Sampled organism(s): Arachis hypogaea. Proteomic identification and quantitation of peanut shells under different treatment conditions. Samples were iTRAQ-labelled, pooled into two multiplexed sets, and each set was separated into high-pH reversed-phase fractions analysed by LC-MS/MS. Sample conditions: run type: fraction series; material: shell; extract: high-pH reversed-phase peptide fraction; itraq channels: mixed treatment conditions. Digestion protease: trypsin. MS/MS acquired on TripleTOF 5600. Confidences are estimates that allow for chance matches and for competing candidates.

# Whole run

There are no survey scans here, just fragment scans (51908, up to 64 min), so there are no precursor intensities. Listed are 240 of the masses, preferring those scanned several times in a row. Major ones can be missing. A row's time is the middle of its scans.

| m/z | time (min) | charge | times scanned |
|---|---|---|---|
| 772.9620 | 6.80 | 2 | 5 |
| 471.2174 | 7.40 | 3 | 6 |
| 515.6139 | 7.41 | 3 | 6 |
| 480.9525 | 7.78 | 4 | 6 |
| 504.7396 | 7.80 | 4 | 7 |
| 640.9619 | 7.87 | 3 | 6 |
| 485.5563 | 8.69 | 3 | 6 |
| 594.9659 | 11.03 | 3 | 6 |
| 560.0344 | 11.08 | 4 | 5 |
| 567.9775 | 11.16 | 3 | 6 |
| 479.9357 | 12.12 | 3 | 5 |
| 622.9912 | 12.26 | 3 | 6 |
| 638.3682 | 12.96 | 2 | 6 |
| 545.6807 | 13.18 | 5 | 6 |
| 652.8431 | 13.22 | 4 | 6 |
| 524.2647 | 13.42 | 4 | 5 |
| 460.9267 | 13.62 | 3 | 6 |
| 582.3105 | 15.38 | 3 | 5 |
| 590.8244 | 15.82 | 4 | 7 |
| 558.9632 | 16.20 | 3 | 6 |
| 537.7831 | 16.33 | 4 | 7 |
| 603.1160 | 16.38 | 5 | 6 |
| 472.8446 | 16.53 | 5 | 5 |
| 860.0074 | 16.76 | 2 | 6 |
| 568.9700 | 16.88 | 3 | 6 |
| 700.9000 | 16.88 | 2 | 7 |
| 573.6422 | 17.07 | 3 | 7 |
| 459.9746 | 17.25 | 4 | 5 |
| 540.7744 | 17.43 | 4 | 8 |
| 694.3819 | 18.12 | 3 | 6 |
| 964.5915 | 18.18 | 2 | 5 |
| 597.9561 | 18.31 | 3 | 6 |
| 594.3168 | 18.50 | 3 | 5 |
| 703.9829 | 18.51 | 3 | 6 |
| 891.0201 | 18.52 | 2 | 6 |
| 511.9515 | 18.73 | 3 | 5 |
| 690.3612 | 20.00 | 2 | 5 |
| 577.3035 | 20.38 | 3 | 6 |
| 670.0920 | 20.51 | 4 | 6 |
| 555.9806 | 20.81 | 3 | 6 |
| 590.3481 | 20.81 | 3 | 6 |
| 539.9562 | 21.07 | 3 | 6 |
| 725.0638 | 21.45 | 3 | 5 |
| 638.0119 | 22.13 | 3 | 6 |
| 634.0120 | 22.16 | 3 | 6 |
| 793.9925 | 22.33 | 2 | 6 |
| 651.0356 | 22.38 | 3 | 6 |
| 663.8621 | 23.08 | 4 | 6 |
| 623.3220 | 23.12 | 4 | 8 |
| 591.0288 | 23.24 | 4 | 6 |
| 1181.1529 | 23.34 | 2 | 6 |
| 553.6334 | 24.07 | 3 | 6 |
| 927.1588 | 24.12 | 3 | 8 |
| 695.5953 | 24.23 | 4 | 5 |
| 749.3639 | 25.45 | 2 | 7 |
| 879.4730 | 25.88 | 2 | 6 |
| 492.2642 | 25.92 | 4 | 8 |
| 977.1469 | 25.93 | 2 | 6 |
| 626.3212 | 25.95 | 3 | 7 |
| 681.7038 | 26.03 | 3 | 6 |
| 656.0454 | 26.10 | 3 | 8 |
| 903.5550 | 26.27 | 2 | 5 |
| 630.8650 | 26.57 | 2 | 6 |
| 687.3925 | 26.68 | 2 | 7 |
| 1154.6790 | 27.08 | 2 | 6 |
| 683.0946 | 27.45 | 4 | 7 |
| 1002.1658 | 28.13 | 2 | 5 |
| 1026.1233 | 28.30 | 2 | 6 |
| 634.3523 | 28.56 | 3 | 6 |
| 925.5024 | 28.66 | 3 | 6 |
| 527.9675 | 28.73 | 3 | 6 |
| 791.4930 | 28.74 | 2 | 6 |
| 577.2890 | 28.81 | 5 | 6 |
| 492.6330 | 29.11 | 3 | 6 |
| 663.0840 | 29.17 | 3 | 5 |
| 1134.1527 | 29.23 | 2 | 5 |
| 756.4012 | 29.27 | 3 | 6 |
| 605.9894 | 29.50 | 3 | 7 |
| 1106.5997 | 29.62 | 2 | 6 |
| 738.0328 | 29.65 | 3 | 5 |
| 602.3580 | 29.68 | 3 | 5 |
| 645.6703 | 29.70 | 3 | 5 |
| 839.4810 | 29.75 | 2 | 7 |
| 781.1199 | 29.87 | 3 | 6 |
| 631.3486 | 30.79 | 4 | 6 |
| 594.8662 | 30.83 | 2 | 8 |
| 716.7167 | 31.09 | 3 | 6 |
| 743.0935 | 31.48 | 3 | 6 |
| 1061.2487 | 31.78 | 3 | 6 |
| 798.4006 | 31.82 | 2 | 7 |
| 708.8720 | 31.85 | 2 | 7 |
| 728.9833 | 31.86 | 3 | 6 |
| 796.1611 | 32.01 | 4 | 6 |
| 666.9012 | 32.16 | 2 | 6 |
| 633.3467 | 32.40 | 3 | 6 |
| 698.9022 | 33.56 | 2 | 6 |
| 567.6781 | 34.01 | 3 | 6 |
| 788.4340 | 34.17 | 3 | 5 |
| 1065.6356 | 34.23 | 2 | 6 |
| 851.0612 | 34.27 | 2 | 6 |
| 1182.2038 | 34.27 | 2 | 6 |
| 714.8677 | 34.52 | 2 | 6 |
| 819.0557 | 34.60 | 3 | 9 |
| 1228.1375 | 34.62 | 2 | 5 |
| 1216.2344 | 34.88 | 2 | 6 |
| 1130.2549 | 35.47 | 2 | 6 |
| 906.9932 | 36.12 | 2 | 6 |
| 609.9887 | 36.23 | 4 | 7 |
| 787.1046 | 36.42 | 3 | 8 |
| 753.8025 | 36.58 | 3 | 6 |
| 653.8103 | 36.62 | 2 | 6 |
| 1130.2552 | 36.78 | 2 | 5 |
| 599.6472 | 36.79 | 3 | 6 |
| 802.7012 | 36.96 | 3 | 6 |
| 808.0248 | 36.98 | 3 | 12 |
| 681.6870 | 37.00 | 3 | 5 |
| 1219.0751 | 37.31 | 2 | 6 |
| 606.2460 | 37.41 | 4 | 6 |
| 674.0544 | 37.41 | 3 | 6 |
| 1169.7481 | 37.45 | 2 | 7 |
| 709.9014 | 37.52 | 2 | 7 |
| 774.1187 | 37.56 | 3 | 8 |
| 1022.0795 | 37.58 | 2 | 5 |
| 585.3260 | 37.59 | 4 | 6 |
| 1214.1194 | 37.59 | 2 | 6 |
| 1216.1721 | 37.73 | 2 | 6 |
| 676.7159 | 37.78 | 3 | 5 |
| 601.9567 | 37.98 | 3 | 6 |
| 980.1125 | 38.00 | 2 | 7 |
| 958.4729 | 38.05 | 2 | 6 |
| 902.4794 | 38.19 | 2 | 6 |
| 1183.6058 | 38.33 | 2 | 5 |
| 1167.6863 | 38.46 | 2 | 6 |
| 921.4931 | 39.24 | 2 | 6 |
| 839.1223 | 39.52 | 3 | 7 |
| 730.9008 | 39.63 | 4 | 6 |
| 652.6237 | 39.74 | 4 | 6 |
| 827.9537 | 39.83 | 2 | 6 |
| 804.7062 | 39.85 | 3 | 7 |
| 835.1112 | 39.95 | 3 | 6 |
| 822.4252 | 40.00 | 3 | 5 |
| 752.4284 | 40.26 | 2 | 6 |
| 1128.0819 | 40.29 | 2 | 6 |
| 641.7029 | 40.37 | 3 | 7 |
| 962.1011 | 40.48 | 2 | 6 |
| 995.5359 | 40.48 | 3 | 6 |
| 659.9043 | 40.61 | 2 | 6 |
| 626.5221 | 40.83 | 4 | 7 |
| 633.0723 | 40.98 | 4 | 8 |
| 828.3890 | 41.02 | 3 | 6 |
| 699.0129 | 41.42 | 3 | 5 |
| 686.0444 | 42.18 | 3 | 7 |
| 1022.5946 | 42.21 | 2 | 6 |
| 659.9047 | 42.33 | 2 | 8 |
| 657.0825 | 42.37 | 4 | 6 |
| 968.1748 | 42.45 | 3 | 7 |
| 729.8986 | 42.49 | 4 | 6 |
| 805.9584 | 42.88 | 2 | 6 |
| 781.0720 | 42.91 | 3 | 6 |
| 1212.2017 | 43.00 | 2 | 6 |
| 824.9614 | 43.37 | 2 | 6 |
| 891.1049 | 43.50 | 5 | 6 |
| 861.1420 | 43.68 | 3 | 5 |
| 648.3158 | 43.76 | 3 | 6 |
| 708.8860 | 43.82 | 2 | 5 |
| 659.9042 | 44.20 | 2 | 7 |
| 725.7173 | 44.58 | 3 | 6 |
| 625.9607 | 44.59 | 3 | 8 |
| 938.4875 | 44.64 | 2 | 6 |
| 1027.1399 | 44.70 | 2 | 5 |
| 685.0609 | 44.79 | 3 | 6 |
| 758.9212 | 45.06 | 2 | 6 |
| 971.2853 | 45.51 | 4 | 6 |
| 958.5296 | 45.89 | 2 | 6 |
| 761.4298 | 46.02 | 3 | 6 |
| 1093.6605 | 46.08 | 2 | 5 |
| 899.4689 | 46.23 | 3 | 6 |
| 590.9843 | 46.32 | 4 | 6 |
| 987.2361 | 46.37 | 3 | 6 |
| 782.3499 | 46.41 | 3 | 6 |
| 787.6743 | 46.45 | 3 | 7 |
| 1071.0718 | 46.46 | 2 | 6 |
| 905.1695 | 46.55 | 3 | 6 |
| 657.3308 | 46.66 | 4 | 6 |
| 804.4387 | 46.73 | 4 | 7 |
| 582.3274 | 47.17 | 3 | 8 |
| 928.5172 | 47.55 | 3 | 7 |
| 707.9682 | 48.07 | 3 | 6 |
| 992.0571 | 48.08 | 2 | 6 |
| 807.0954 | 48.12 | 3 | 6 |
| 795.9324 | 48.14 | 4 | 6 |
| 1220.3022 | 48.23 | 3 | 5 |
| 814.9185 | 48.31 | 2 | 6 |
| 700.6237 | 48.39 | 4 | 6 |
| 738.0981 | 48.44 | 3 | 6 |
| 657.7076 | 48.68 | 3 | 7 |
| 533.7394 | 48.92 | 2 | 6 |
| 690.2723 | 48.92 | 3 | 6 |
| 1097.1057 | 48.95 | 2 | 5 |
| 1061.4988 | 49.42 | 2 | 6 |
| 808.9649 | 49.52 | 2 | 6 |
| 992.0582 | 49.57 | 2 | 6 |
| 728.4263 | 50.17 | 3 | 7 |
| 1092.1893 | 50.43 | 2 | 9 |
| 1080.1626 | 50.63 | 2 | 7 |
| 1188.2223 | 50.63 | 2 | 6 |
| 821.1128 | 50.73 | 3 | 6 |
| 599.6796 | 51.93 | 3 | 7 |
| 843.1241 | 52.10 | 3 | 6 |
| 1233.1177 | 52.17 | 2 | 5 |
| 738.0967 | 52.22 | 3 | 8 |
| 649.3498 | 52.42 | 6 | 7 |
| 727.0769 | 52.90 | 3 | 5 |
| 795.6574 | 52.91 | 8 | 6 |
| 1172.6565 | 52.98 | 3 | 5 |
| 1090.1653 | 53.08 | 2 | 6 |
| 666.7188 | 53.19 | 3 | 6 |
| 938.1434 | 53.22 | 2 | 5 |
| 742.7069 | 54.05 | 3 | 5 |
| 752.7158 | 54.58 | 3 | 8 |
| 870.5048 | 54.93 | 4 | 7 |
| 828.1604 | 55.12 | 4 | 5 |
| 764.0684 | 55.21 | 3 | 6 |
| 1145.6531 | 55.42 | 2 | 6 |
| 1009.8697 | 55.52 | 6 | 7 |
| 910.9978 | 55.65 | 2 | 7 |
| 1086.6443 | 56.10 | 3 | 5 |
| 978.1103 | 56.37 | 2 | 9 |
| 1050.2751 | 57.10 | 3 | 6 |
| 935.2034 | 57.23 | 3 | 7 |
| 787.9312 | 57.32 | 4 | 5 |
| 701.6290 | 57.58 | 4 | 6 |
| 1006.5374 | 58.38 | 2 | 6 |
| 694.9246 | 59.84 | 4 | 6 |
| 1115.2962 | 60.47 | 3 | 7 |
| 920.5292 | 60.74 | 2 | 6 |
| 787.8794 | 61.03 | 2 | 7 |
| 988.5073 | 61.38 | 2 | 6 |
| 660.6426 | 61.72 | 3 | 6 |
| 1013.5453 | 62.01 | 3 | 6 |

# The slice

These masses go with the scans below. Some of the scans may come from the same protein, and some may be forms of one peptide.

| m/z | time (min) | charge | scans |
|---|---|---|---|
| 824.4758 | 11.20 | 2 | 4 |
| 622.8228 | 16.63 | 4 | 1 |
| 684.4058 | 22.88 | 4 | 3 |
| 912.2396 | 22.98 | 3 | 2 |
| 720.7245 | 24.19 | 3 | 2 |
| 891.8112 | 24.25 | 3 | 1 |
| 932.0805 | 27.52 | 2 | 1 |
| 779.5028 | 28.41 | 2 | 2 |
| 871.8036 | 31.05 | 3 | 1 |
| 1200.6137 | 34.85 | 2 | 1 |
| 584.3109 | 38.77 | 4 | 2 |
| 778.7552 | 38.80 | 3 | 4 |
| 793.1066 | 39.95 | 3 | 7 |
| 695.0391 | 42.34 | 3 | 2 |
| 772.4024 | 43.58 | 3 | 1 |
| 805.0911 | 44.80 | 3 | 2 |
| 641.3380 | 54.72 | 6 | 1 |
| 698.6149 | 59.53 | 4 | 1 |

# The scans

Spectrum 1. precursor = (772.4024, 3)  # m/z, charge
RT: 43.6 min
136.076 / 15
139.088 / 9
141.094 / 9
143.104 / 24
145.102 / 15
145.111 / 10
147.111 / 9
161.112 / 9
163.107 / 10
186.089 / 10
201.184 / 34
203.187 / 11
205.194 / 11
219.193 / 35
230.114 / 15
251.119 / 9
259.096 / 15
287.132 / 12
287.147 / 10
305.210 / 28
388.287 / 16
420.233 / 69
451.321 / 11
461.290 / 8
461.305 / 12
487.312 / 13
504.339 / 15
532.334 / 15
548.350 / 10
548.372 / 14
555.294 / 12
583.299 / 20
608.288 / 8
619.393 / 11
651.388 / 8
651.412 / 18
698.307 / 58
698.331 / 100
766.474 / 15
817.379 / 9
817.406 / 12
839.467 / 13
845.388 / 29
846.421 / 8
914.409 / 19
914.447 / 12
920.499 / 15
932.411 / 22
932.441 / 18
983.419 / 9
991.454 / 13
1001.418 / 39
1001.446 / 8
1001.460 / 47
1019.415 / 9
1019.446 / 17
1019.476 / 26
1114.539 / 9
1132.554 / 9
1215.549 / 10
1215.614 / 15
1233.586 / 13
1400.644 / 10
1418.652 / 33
ID: [+304.2054]-DYDFSSLTQGMFAK[+304.2054]P, probability 0.99
Protein: Arf-GAP domain-containing protein (Ahy_B08g092826, A0A444Y4L8)
Identified fragments: 136.076 Y immonium, 287.132 int. TQG, 305.210 intact tag, 420.233 b1, 548.372 y2, 583.299 b2, 651.412 int. FAK[+304.2054], 698.331 b3, 766.474 y4, 817.406 a4, 845.388 b4, 914.409 b5-H2O, 932.441 b5, 1001.446 b6-H2O, 1019.476 b6, 1114.539 b7-H2O, 1132.554 b7, 1233.586 b8, 1400.644 b10-H2O, 1418.652 b10

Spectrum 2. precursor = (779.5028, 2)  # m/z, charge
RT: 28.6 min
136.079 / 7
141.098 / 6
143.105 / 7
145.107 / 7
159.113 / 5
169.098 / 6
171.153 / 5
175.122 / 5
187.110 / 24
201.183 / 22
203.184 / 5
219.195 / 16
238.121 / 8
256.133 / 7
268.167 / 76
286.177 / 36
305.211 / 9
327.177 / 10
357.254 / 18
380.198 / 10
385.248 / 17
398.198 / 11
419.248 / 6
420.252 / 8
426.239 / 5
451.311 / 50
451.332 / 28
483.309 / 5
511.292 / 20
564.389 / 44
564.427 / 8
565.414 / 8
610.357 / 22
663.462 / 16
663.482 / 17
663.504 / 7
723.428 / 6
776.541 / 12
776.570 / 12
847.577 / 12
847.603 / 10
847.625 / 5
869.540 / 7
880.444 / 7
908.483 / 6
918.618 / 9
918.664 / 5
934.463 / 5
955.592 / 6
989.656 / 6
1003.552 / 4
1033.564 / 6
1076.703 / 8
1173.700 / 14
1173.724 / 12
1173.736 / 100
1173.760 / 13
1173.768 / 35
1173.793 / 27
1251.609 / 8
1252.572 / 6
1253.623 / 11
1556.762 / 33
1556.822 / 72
ID: VSVVPSAAALVIK[+304.2054], probability 0.99
Protein: 60S ribosomal protein L12 (Ahy_A08g039308, A0A445BVX4)
Identified fragments: 159.113 a2, 169.098 b2-H2O, 187.110 b2, 268.167 b3-H2O, 286.177 b3, 305.211 intact tag, 385.248 b4, 451.311 y1, 511.292 int. PSAAAL, 663.462 y3, 776.541 y4, 847.603 y5, 918.618 y6, 989.656 y7, 1076.703 y8, 1173.760 y9

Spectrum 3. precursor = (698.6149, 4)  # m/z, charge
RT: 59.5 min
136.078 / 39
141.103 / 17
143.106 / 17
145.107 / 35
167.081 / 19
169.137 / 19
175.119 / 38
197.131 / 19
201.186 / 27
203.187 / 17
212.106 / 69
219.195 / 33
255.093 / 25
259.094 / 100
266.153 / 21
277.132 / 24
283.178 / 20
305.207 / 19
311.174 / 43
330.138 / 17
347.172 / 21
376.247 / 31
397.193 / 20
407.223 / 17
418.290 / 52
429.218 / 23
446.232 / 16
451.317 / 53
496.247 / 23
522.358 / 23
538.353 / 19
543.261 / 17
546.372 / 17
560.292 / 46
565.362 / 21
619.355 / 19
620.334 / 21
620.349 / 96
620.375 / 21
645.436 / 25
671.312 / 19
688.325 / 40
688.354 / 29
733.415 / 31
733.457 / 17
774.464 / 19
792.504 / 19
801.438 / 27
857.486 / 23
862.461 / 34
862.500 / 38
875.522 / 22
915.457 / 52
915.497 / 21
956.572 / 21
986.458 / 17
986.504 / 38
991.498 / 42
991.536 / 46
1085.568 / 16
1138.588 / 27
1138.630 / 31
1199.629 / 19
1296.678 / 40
ID: [+304.2054]-LSDIEEFILMPNVANLQNVGDR, probability 0.99
Protein: Clathrin heavy chain (Ahy_A07g031850, A0A445C5B9)
Identified fragments: 175.119 y1, 330.138 y3-NH3, 347.172 y3, 418.290 b1, 446.232 y4, 496.247 int. PNVAN, 543.261 y5-NH3, 620.349 b3, 671.312 y6-NH3, 688.325 y6, 862.500 b5, 915.457 y8, 986.504 y9, 991.536 b6, 1085.568 y10, 1138.588 b7, 1199.629 y11, 1296.678 y12

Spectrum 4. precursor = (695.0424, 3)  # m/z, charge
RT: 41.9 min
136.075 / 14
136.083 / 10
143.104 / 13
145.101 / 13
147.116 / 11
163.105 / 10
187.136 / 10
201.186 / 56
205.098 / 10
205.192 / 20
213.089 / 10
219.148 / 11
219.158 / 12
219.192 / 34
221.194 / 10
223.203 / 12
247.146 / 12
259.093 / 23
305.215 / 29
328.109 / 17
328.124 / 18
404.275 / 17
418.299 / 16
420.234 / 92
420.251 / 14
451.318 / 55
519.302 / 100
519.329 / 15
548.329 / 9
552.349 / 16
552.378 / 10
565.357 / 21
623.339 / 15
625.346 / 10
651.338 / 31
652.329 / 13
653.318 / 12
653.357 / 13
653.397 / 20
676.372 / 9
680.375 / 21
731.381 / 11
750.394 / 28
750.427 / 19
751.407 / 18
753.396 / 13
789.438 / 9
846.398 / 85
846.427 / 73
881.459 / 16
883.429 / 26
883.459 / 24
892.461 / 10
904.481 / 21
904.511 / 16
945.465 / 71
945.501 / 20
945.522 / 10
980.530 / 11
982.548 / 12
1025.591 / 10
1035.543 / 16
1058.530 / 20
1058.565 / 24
ID: [+304.2054]-DVPDDVLVFVDNK[+304.2054], probability 0.99
Protein: REF/SRPP-like protein (Ahy_B10g101548, A0A444WZR8)
Identified fragments: 328.109 int. PDD, 420.234 b1, 451.318 y1, 519.302 b2, 548.329 y2-NH3, 565.357 y2, 680.375 y3, 731.381 b4, 846.427 b5, 945.465 b6, 1025.591 y6, 1058.565 b7

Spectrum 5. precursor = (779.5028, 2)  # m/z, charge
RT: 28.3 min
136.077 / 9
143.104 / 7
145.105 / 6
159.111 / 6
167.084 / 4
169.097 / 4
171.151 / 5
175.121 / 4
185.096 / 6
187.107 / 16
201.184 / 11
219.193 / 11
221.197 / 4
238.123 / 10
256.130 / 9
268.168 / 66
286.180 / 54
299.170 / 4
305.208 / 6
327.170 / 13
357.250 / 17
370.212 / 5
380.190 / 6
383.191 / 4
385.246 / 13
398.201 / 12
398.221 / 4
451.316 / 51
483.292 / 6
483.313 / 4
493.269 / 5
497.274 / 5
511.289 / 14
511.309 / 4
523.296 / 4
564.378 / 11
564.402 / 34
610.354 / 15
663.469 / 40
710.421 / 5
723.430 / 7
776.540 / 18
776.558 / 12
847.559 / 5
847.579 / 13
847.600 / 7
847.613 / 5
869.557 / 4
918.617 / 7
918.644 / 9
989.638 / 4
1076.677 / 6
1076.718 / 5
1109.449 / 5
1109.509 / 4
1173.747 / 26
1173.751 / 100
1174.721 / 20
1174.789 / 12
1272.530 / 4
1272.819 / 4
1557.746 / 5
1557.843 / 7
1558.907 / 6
The same precursor as scan 2 and at about the same time. The peaks in common include that scan's b4, y1, y3, y4, y5, y6, y8 and y9.
ID: VSVVPSAAALVIK[+304.2054], probability 0.99
Protein: 60S ribosomal protein L12 (Ahy_A08g039308, A0A445BVX4)
Identified fragments: 159.111 a2, 169.097 b2-H2O, 187.107 b2, 256.130 int. PSA, 268.168 b3-H2O, 286.180 b3, 357.250 a4, 385.246 b4, 398.201 int. PSAAA, 451.316 y1, 511.289 int. PSAAAL, 564.402 y2, 663.469 y3, 776.558 y4, 847.600 y5, 918.617 y6, 1076.718 y8, 1173.751 y9, 1272.819 y10

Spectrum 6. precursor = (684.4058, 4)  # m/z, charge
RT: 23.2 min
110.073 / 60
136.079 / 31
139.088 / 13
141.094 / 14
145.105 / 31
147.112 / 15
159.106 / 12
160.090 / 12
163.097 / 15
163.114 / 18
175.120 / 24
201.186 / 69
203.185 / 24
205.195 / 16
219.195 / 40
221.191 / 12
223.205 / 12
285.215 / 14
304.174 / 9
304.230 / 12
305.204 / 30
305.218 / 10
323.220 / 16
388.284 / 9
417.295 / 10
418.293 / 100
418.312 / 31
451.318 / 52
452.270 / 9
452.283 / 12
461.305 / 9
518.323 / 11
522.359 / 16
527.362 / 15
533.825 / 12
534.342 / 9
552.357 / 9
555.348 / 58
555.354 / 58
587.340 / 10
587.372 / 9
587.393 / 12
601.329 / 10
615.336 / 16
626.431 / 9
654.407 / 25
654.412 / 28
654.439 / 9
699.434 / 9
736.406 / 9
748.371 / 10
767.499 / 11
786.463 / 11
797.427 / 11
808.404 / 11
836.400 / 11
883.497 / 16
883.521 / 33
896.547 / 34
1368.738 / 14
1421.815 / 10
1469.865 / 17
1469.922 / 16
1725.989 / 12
ID: [+304.2054]-LHVIELGAQPGK[+304.2054]PSFTK[+304.2054], probability 0.99
Protein: Clathrin heavy chain (Ahy_A07g031850, A0A445C5B9)
Identified fragments: 110.073 H immonium, 418.293 b1, 451.318 y1, 527.362 a2, 533.825 b7^2+, 552.357 y2, 555.354 b2, 626.431 a3, 654.412 b3, 699.434 y3, 767.499 b4, 786.463 y4, 883.521 y5, 896.547 b5, 1469.922 y8, 1725.989 y11

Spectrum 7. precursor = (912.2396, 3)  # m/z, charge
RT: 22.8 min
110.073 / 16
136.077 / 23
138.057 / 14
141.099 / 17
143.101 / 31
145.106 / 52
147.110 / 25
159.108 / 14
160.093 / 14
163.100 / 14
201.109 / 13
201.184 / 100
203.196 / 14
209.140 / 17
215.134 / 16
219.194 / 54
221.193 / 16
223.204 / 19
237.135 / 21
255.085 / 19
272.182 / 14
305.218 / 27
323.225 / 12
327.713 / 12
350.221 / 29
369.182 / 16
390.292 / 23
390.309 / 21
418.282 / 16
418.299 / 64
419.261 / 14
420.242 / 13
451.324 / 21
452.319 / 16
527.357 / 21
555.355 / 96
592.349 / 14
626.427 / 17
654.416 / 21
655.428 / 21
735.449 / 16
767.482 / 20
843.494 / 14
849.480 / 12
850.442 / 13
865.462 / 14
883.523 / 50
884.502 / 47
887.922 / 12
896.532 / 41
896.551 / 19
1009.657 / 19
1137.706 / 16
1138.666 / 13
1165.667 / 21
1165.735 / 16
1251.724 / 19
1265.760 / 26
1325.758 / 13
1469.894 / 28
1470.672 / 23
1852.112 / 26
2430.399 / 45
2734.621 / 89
Same neutral mass as scan 6, in a different charge state and at about the same time. The peaks in common include scan 6's b1, b2, b3, b5, y1, y5 and y8.
ID: [+304.2054]-LHVIELGAQPGK[+304.2054]PSFTK[+304.2054], probability 0.99
Protein: Clathrin heavy chain (Ahy_A07g031850, A0A445C5B9)
Identified fragments: 110.073 H immonium, 327.713 b3^2+, 350.221 y3^2+, 390.309 a1, 418.299 b1, 451.324 y1, 527.357 a2, 555.355 b2, 626.427 a3, 654.416 b3, 735.449 y8^2+, 883.523 y5, 896.551 b5, 1137.706 b8, 1265.760 b9, 1469.894 y8, 1852.112 b12

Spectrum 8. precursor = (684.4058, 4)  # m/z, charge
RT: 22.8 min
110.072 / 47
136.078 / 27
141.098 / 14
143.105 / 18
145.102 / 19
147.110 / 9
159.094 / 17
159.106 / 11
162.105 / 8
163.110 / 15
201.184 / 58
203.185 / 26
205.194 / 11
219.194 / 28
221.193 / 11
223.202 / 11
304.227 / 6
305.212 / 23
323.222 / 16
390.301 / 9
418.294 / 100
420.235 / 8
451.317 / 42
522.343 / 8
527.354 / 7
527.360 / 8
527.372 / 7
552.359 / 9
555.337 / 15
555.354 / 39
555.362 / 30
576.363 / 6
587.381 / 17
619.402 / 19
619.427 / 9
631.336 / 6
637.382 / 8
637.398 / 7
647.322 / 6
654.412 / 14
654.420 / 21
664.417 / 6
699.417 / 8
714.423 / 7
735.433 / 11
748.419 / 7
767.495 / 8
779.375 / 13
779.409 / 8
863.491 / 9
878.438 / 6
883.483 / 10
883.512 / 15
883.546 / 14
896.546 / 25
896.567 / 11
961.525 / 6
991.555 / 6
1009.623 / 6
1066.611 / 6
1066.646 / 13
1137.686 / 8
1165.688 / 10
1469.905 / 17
Same precursor as scan 6 and at about the same time. The peaks in common include that scan's b3, b4, b5, y1, y2, y3, y5 and y8.
ID: [+304.2054]-LHVIELGAQPGK[+304.2054]PSFTK[+304.2054], probability 0.99
Protein: Clathrin heavy chain (Ahy_A07g031850, A0A445C5B9)
Identified fragments: 110.072 H immonium, 305.212 intact tag, 390.301 a1, 418.294 b1, 451.317 y1, 527.360 a2, 552.359 y2, 555.354 b2, 587.381 int. PGK[+304.2054], 654.420 b3, 699.417 y3, 735.433 y8^2+, 767.495 b4, 863.491 y11^2+, 883.512 y5, 896.546 b5, 1009.623 b6, 1066.646 b7, 1137.686 b8, 1469.905 y8

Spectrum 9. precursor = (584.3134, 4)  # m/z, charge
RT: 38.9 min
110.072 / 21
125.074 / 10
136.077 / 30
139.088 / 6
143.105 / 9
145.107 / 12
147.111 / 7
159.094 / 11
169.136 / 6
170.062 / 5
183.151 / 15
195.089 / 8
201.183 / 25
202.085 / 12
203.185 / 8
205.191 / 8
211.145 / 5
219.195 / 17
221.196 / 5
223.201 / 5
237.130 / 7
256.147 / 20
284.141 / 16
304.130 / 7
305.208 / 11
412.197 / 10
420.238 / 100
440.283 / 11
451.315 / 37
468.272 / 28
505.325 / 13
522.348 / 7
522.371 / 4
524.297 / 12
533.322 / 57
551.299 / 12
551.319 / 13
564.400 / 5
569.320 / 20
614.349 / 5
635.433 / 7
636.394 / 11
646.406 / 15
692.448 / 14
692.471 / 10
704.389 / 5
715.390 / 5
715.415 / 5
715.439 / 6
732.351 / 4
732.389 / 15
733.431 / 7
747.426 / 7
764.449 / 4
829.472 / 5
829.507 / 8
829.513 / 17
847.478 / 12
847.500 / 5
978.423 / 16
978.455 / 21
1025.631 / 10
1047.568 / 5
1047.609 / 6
ID: [+304.2054]-YTYMDVPIPWQNAK[+304.2054], probability 0.99
Protein: Tyrosinase copper-binding domain-containing protein (Ahy_B03g063277, A0A444ZWV1)
Identified fragments: 136.077 Y immonium, 159.094 W immonium, 412.197 int. PWQ, 440.283 a1, 451.315 y1, 468.272 b1, 505.325 y2-NH3, 522.348 y2, 524.297 y6^2+, 551.319 b2-H2O, 569.320 b2, 636.394 y3, 704.389 a3, 732.389 b3, 747.426 y4-NH3, 764.449 y4, 978.455 b5, 1047.568 y6

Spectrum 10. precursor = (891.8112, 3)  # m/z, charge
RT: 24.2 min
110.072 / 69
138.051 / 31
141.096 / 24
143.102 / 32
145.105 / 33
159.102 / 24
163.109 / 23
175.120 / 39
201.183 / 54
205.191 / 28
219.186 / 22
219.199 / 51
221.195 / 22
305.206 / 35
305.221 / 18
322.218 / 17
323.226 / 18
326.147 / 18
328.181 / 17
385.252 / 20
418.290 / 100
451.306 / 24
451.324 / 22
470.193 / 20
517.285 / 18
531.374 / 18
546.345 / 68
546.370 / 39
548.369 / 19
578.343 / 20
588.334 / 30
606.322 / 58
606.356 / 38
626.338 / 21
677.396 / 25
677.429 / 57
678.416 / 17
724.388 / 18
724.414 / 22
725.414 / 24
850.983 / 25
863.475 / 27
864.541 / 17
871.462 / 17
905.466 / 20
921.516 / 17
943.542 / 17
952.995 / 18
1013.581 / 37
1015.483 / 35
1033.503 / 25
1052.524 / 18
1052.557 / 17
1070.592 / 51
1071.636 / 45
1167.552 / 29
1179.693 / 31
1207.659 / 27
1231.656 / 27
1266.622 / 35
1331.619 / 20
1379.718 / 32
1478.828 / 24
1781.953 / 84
ID: [+304.2054]-ETAPQNSVVIVDM[+15.9949]NMPNQPLR, probability 0.40 / [+304.2054]-ETAPQNSVVIVDMNM[+15.9949]PNQPLR, probability 0.20
Too few site-determining ions to place the modification firmly.
Protein: Clathrin heavy chain (Ahy_A07g031850, A0A445C5B9), if the peptide is right
Identified fragments for the leading candidate: 175.120 y1, 385.252 y3, 517.285 b2-H2O, 578.343 a3, 588.334 b3-H2O, 724.414 y6, 1015.483 b7-NH3, 1052.524 y9-CH4SO, 1167.552 y10-CH4SO, 1266.622 y11-CH4SO, 1379.718 y12-CH4SO

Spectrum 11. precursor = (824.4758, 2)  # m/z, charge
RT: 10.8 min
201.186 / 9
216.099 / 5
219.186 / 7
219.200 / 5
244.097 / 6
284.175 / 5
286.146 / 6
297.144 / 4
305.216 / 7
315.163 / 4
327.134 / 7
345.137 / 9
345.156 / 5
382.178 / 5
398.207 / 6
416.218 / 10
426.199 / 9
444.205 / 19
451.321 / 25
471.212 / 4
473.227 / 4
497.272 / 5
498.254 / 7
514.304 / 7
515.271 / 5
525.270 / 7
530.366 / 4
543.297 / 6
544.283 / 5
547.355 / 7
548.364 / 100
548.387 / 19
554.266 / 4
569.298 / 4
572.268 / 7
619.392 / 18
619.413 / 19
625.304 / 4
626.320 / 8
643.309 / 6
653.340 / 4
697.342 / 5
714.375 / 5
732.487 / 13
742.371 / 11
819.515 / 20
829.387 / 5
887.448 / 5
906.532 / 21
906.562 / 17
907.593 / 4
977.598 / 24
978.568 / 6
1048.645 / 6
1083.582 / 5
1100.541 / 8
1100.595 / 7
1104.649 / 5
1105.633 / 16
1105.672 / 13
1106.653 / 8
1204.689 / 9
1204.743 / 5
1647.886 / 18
ID: VTGGEVGAASSLAPK[+304.2054], probability 0.99
Protein: 60S ribosomal protein L12 (Ahy_A08g039308, A0A445BVX4)
Identified fragments: 216.099 int. TGG, 315.163 b4, 345.137 int. TGGE, 426.199 b5-H2O, 444.205 b5, 451.321 y1, 525.270 b6-H2O, 548.364 y2, 619.413 y3, 714.375 a9, 732.487 y4, 742.371 b9, 819.515 y5, 906.562 y6, 977.598 y7, 1048.645 y8, 1100.541 b13, 1105.633 y9, 1204.743 y10

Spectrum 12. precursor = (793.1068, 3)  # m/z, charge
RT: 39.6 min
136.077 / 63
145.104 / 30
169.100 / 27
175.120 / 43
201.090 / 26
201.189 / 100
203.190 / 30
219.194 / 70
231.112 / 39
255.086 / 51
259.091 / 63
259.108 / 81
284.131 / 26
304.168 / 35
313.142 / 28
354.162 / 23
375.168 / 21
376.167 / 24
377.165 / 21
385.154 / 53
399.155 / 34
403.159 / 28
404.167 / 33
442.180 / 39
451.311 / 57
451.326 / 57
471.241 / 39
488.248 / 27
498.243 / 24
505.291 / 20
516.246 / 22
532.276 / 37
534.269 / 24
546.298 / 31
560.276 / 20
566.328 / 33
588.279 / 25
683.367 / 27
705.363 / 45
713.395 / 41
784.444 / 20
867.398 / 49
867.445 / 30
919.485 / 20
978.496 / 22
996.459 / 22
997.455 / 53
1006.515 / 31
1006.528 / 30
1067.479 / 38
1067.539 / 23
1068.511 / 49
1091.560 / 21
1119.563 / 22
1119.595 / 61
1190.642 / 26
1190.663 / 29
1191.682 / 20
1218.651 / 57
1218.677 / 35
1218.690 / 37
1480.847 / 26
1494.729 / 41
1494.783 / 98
ID: [+304.2054]-AEREESLVFEVAFDK[+304.2054], probability 0.99
Protein: Tyrosinase copper-binding domain-containing protein (Ahy_B03g063277, A0A444ZWV1)
Identified fragments: 451.311 y1, 505.291 b2, 683.367 b9^2+, 784.444 y4, 919.485 b5, 1006.515 b6, 1119.595 b7, 1190.663 a8, 1218.651 b8, 1494.783 b10

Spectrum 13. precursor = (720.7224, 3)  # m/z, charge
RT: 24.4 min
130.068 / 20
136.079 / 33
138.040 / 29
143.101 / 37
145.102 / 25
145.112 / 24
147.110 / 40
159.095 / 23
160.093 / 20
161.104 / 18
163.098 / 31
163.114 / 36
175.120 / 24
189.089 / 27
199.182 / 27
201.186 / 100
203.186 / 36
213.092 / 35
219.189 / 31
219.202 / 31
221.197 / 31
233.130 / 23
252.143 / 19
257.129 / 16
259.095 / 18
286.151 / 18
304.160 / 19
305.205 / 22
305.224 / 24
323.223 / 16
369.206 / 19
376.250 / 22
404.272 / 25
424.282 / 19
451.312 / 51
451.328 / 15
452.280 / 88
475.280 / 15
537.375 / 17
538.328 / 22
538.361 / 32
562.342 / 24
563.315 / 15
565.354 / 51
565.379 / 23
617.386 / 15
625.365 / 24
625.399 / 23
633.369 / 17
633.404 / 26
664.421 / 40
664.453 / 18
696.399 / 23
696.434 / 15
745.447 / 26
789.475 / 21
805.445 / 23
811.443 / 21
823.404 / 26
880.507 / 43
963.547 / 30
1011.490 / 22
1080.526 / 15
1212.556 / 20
ID: [+304.2054]-FLVTDTVDGPDASSK[+304.2054], probability 0.80
Protein: TRUD domain-containing protein (Ahy_B06g081184, A0A444YKG3), if the peptide is right
Identified fragments: 424.282 a1, 451.312 y1, 452.280 b1, 537.375 a2, 538.361 y2, 565.354 b2, 664.421 b3, 811.443 y5, 880.507 b5, 963.547 b6-H2O

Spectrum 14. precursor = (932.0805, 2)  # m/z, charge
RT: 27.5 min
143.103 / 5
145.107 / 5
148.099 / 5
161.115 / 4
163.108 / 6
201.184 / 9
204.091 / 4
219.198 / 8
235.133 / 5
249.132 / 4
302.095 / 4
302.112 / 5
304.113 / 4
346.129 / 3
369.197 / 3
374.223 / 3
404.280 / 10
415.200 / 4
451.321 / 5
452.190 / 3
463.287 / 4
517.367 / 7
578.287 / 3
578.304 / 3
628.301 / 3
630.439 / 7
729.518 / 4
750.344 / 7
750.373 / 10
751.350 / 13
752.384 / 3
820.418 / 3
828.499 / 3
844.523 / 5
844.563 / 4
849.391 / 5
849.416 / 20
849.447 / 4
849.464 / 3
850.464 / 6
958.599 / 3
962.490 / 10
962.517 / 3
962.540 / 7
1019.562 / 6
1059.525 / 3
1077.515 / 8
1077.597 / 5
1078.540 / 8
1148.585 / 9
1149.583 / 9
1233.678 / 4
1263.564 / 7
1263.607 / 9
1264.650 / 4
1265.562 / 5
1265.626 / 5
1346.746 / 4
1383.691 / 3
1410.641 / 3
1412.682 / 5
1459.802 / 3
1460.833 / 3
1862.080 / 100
ID: [+304.2054]-VLLVDGGPIDEK[+304.2054], probability 0.90
Protein: Large ribosomal subunit protein uL4m (Ahy_A04g021172, A0A445DJW5)
Identified fragments: 404.280 b1, 451.321 y1, 517.367 b2, 630.439 b3, 729.518 b4, 958.599 b7, 962.540 y6, 1019.562 y7, 1233.678 y9, 1346.746 y10

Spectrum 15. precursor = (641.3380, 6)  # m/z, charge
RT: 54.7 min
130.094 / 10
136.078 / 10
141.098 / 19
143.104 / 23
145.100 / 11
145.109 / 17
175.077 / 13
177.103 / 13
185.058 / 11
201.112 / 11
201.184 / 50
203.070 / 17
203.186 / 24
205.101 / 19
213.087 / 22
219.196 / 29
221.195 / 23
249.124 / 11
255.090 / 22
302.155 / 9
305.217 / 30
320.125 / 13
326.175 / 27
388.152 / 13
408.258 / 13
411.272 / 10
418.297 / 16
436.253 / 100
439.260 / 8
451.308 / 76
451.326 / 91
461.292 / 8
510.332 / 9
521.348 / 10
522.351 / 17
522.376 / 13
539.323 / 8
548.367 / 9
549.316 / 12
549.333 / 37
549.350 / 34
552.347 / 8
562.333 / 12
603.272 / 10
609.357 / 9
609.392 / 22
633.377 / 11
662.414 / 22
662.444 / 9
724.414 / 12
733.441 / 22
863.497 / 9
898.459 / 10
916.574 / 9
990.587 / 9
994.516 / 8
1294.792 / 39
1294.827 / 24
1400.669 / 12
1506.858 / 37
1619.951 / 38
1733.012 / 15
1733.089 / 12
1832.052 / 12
ID: [+304.2054]-MILAEK[+304.2054]PDLIVFTGDNIFGFDSSDSAK[+304.2054], probability 0.90
Protein: Calcineurin-like phosphoesterase domain-containing protein (Ahy_B06g081635, A0A444YLN6)
Identified fragments: 408.258 a1, 436.253 b1, 451.326 y1, 521.348 a2, 522.351 y2, 549.333 b2, 609.392 y3, 662.414 b3, 724.414 y4, 733.441 b4, 898.459 y6, 916.574 b11^2+, 994.516 y22^3+, 1294.792 b6, 1506.858 b8, 1619.951 b9, 1733.012 b10

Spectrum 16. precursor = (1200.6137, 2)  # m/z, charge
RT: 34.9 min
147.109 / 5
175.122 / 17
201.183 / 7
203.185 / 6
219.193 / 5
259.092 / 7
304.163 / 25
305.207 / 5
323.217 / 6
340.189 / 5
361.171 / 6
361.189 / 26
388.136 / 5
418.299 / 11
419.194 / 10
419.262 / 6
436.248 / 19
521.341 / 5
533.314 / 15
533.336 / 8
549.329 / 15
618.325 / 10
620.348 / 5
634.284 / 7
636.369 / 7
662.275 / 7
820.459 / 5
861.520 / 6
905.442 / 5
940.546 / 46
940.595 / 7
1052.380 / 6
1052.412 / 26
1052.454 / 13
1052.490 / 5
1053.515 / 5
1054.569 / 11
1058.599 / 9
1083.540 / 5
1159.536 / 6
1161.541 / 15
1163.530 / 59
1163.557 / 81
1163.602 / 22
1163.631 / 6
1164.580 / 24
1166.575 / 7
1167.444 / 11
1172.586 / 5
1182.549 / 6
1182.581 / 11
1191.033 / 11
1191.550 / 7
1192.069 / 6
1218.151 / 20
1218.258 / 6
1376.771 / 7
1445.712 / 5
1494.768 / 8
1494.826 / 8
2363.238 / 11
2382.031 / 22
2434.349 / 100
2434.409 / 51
ID: [+304.2054]-ILQRC[+57.0215]RSEFM[+15.9949]VIQDER, probability 0.85
Protein: ABC-type xenobiotic transporter (Ahy_B09g095179, A0A444XDX7)
Identified fragments: 175.122 y1, 304.163 y2, 418.299 b1, 419.194 y3, 1053.515 y8, 1182.549 y9, 1494.826 b9

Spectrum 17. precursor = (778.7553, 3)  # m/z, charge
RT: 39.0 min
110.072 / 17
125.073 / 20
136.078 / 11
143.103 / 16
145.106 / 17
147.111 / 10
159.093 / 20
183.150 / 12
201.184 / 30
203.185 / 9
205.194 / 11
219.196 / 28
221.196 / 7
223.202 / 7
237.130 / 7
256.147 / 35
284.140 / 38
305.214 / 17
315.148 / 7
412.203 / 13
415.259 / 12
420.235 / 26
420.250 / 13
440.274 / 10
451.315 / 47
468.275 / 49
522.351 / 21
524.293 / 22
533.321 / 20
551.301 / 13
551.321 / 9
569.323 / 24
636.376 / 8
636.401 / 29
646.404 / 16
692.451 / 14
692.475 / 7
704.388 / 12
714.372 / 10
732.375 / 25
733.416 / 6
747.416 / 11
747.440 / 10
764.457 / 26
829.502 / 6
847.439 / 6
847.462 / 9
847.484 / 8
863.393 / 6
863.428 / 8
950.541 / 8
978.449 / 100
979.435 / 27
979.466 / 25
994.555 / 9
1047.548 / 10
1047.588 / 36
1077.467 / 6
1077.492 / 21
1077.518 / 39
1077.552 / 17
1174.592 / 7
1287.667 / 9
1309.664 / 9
Same neutral mass as scan 9, at another charge and at about the same time. Shared peaks include that scan's b3, b5, y1, y2, y3, y4, y6 and y6^2+.
ID: [+304.2054]-YTYMDVPIPWQNAK[+304.2054], probability 0.99
Protein: Tyrosinase copper-binding domain-containing protein (Ahy_B03g063277, A0A444ZWV1)
Identified fragments: 136.078 Y immonium, 159.093 W immonium, 284.140 int. PW, 305.214 intact tag, 440.274 a1, 451.315 y1, 468.275 b1, 522.351 y2, 524.293 y6^2+, 551.321 b2-H2O, 569.323 b2, 636.401 y3, 704.388 a3, 714.372 b3-H2O, 732.375 b3, 747.440 y4-NH3, 764.457 y4, 863.428 b4, 950.541 y5, 978.449 b5, 1047.588 y6, 1077.518 b6, 1174.592 b7, 1287.667 b8

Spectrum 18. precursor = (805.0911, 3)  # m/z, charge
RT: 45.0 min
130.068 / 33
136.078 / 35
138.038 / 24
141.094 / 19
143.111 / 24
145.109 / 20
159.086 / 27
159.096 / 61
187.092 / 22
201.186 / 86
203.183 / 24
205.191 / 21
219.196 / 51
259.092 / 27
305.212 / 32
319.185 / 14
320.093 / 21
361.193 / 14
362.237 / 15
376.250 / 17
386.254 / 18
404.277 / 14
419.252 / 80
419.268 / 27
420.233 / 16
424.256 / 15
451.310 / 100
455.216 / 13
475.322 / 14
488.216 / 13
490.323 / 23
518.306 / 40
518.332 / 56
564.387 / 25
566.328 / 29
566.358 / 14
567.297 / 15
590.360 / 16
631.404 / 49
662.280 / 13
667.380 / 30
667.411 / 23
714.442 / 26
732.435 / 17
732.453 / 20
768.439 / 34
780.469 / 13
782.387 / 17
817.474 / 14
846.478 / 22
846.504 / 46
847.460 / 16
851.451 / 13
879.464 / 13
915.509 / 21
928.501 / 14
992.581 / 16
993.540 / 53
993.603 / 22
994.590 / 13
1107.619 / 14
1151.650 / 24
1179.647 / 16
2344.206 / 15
ID: [+304.2054]-NVLTNFWGM[+15.9949]DFTTDK[+304.2054], probability 0.99
Protein: Small ribosomal subunit protein eS1 (Ahy_A05g024953, A0A444Z7M9)
Identified fragments: 305.212 intact tag, 320.093 int. GM[+15.9949]D, 419.252 b1, 451.310 y1, 490.323 a2, 518.332 b2, 631.404 b3, 667.380 y3, 714.442 b4-H2O, 732.453 b4, 768.439 y4, 846.504 b5, 915.509 y5, 1151.650 a7, 1179.647 b7

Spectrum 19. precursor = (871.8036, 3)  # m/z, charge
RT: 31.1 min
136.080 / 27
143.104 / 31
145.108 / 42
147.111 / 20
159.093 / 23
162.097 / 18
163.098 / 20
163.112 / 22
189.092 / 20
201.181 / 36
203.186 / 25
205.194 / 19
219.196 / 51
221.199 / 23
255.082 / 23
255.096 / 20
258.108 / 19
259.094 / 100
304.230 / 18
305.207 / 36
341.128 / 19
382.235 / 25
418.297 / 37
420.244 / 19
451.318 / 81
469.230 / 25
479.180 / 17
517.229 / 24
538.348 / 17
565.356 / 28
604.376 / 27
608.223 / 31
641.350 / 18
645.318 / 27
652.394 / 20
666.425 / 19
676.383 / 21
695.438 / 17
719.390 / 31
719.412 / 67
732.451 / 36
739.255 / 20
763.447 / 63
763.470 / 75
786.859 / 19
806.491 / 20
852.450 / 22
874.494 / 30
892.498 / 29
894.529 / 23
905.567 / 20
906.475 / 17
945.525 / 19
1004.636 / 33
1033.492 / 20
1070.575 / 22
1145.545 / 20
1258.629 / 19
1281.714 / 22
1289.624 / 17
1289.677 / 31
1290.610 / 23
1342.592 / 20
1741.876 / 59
ID: [+304.2054]-IWDPETGEGMTSIEPTGGK[+304.2054], probability 0.90
Protein: Nucleolar protein (Ahy_B09g098605, A0A444XRL8)
Identified fragments: 159.093 W immonium, 382.235 y5^2+, 418.297 b1, 451.318 y1, 565.356 y3, 604.376 b2, 719.412 b3, 763.470 y5, 874.494 y6-H2O, 892.498 y6, 1289.624 b9

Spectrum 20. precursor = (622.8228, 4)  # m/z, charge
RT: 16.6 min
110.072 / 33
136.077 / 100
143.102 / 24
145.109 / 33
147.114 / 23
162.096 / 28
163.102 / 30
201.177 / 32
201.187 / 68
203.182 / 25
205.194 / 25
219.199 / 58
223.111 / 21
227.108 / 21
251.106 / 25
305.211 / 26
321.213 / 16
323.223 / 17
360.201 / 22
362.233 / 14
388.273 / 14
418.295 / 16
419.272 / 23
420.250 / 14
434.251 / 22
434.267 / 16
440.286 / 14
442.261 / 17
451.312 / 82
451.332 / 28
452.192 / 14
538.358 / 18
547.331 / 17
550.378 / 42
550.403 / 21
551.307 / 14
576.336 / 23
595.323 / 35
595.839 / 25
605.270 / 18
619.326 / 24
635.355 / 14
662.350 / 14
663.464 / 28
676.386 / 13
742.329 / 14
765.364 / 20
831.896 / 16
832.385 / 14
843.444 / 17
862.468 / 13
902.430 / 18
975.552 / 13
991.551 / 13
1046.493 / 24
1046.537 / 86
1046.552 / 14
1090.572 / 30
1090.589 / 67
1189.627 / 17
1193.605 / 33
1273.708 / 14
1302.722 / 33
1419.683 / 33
ID: [+304.2054]-SEEVIDIVVESMRDMK[+304.2054], probability 0.20 / [+304.2054]-TAAGGGSGSGTSTANDEVVNK[+304.2054], probability 0.10
More than one sequence is compatible with the scan.
Protein: Myb/SANT-like domain-containing protein (DS421_19g648270, A0A6B9V7I1), if the peptide is right
Identified fragments for the leading candidate: 305.211 intact tag, 451.312 y1, 862.468 b5, 1090.589 b7

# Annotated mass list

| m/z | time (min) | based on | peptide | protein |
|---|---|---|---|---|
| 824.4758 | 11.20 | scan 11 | VTGGEVGAASSLAPK[+304.2054] | 60S ribosomal protein L12 (A0A445BVX4) |
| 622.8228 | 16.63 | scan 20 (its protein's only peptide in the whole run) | [+304.2054]-SEEVIDIVVESMRDMK[+304.2054] (only a guess) | Myb/SANT-like domain-containing protein (A0A6B9V7I1), if the peptide is right (rests on one peptide) |
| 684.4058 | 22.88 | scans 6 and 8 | [+304.2054]-LHVIELGAQPGK[+304.2054]PSFTK[+304.2054] | Clathrin heavy chain (A0A445C5B9) |
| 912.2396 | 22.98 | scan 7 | [+304.2054]-LHVIELGAQPGK[+304.2054]PSFTK[+304.2054] | Clathrin heavy chain (A0A445C5B9) |
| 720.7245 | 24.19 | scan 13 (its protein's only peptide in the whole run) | [+304.2054]-FLVTDTVDGPDASSK[+304.2054] (uncertain) | TRUD domain-containing protein (A0A444YKG3), if the peptide is right (rests on one peptide) |
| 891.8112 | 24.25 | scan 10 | [+304.2054]-ETAPQNSVVIVDM[+15.9949]NMPNQPLR (only a guess) | Clathrin heavy chain (A0A445C5B9), if the peptide is right |
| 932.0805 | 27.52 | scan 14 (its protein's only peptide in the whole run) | [+304.2054]-VLLVDGGPIDEK[+304.2054] | Large ribosomal subunit protein uL4m (A0A445DJW5) (rests on one peptide) |
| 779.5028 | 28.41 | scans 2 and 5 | VSVVPSAAALVIK[+304.2054] | 60S ribosomal protein L12 (A0A445BVX4) |
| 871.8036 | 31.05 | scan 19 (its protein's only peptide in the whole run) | [+304.2054]-IWDPETGEGMTSIEPTGGK[+304.2054] | Nucleolar protein (A0A444XRL8) (rests on one peptide) |
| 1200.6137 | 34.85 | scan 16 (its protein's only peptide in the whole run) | [+304.2054]-ILQRC[+57.0215]RSEFM[+15.9949]VIQDER | ABC-type xenobiotic transporter (A0A444XDX7) (rests on one peptide) |
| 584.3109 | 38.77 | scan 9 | [+304.2054]-YTYMDVPIPWQNAK[+304.2054] | Tyrosinase copper-binding domain-containing protein (A0A444ZWV1) |
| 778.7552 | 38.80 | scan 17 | [+304.2054]-YTYMDVPIPWQNAK[+304.2054] | Tyrosinase copper-binding domain-containing protein (A0A444ZWV1) |
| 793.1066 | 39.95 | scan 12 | [+304.2054]-AEREESLVFEVAFDK[+304.2054] | Tyrosinase copper-binding domain-containing protein (A0A444ZWV1) |
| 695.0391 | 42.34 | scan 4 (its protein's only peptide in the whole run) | [+304.2054]-DVPDDVLVFVDNK[+304.2054] | REF/SRPP-like protein (A0A444WZR8) (rests on one peptide) |
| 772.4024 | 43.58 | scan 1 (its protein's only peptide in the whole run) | [+304.2054]-DYDFSSLTQGMFAK[+304.2054]P | Arf-GAP domain-containing protein (A0A444Y4L8) (rests on one peptide) |
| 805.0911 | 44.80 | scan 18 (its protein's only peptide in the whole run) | [+304.2054]-NVLTNFWGM[+15.9949]DFTTDK[+304.2054] | Small ribosomal subunit protein eS1 (A0A444Z7M9) (rests on one peptide) |
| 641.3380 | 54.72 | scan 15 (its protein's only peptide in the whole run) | [+304.2054]-MILAEK[+304.2054]PDLIVFTGDNIFGFDSSDSAK[+304.2054] | Calcineurin-like phosphoesterase domain-containing protein (A0A444YLN6) (rests on one peptide) |
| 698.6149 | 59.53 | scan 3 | [+304.2054]-LSDIEEFILMPNVANLQNVGDR | Clathrin heavy chain (A0A445C5B9) |

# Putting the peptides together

- Scans 2, 5 and 11: 2 peptides of 60S ribosomal protein L12 (Ahy_A08g039308, A0A445BVX4). These scans cover residues 17-31 and 72-84 of its 166 residues.
- Scans 3, 6, 7 and 8: 2 peptides of Clathrin heavy chain (Ahy_A07g031850, A0A445C5B9). These scans cover residues 242-258 and 1197-1218 of its 1708 residues. Scan 10 may belong here too.
- Scans 9, 12 and 17: 2 peptides of Tyrosinase copper-binding domain-containing protein (Ahy_B03g063277, A0A444ZWV1). These scans cover residues 409-422 and 470-484 of its 578 residues.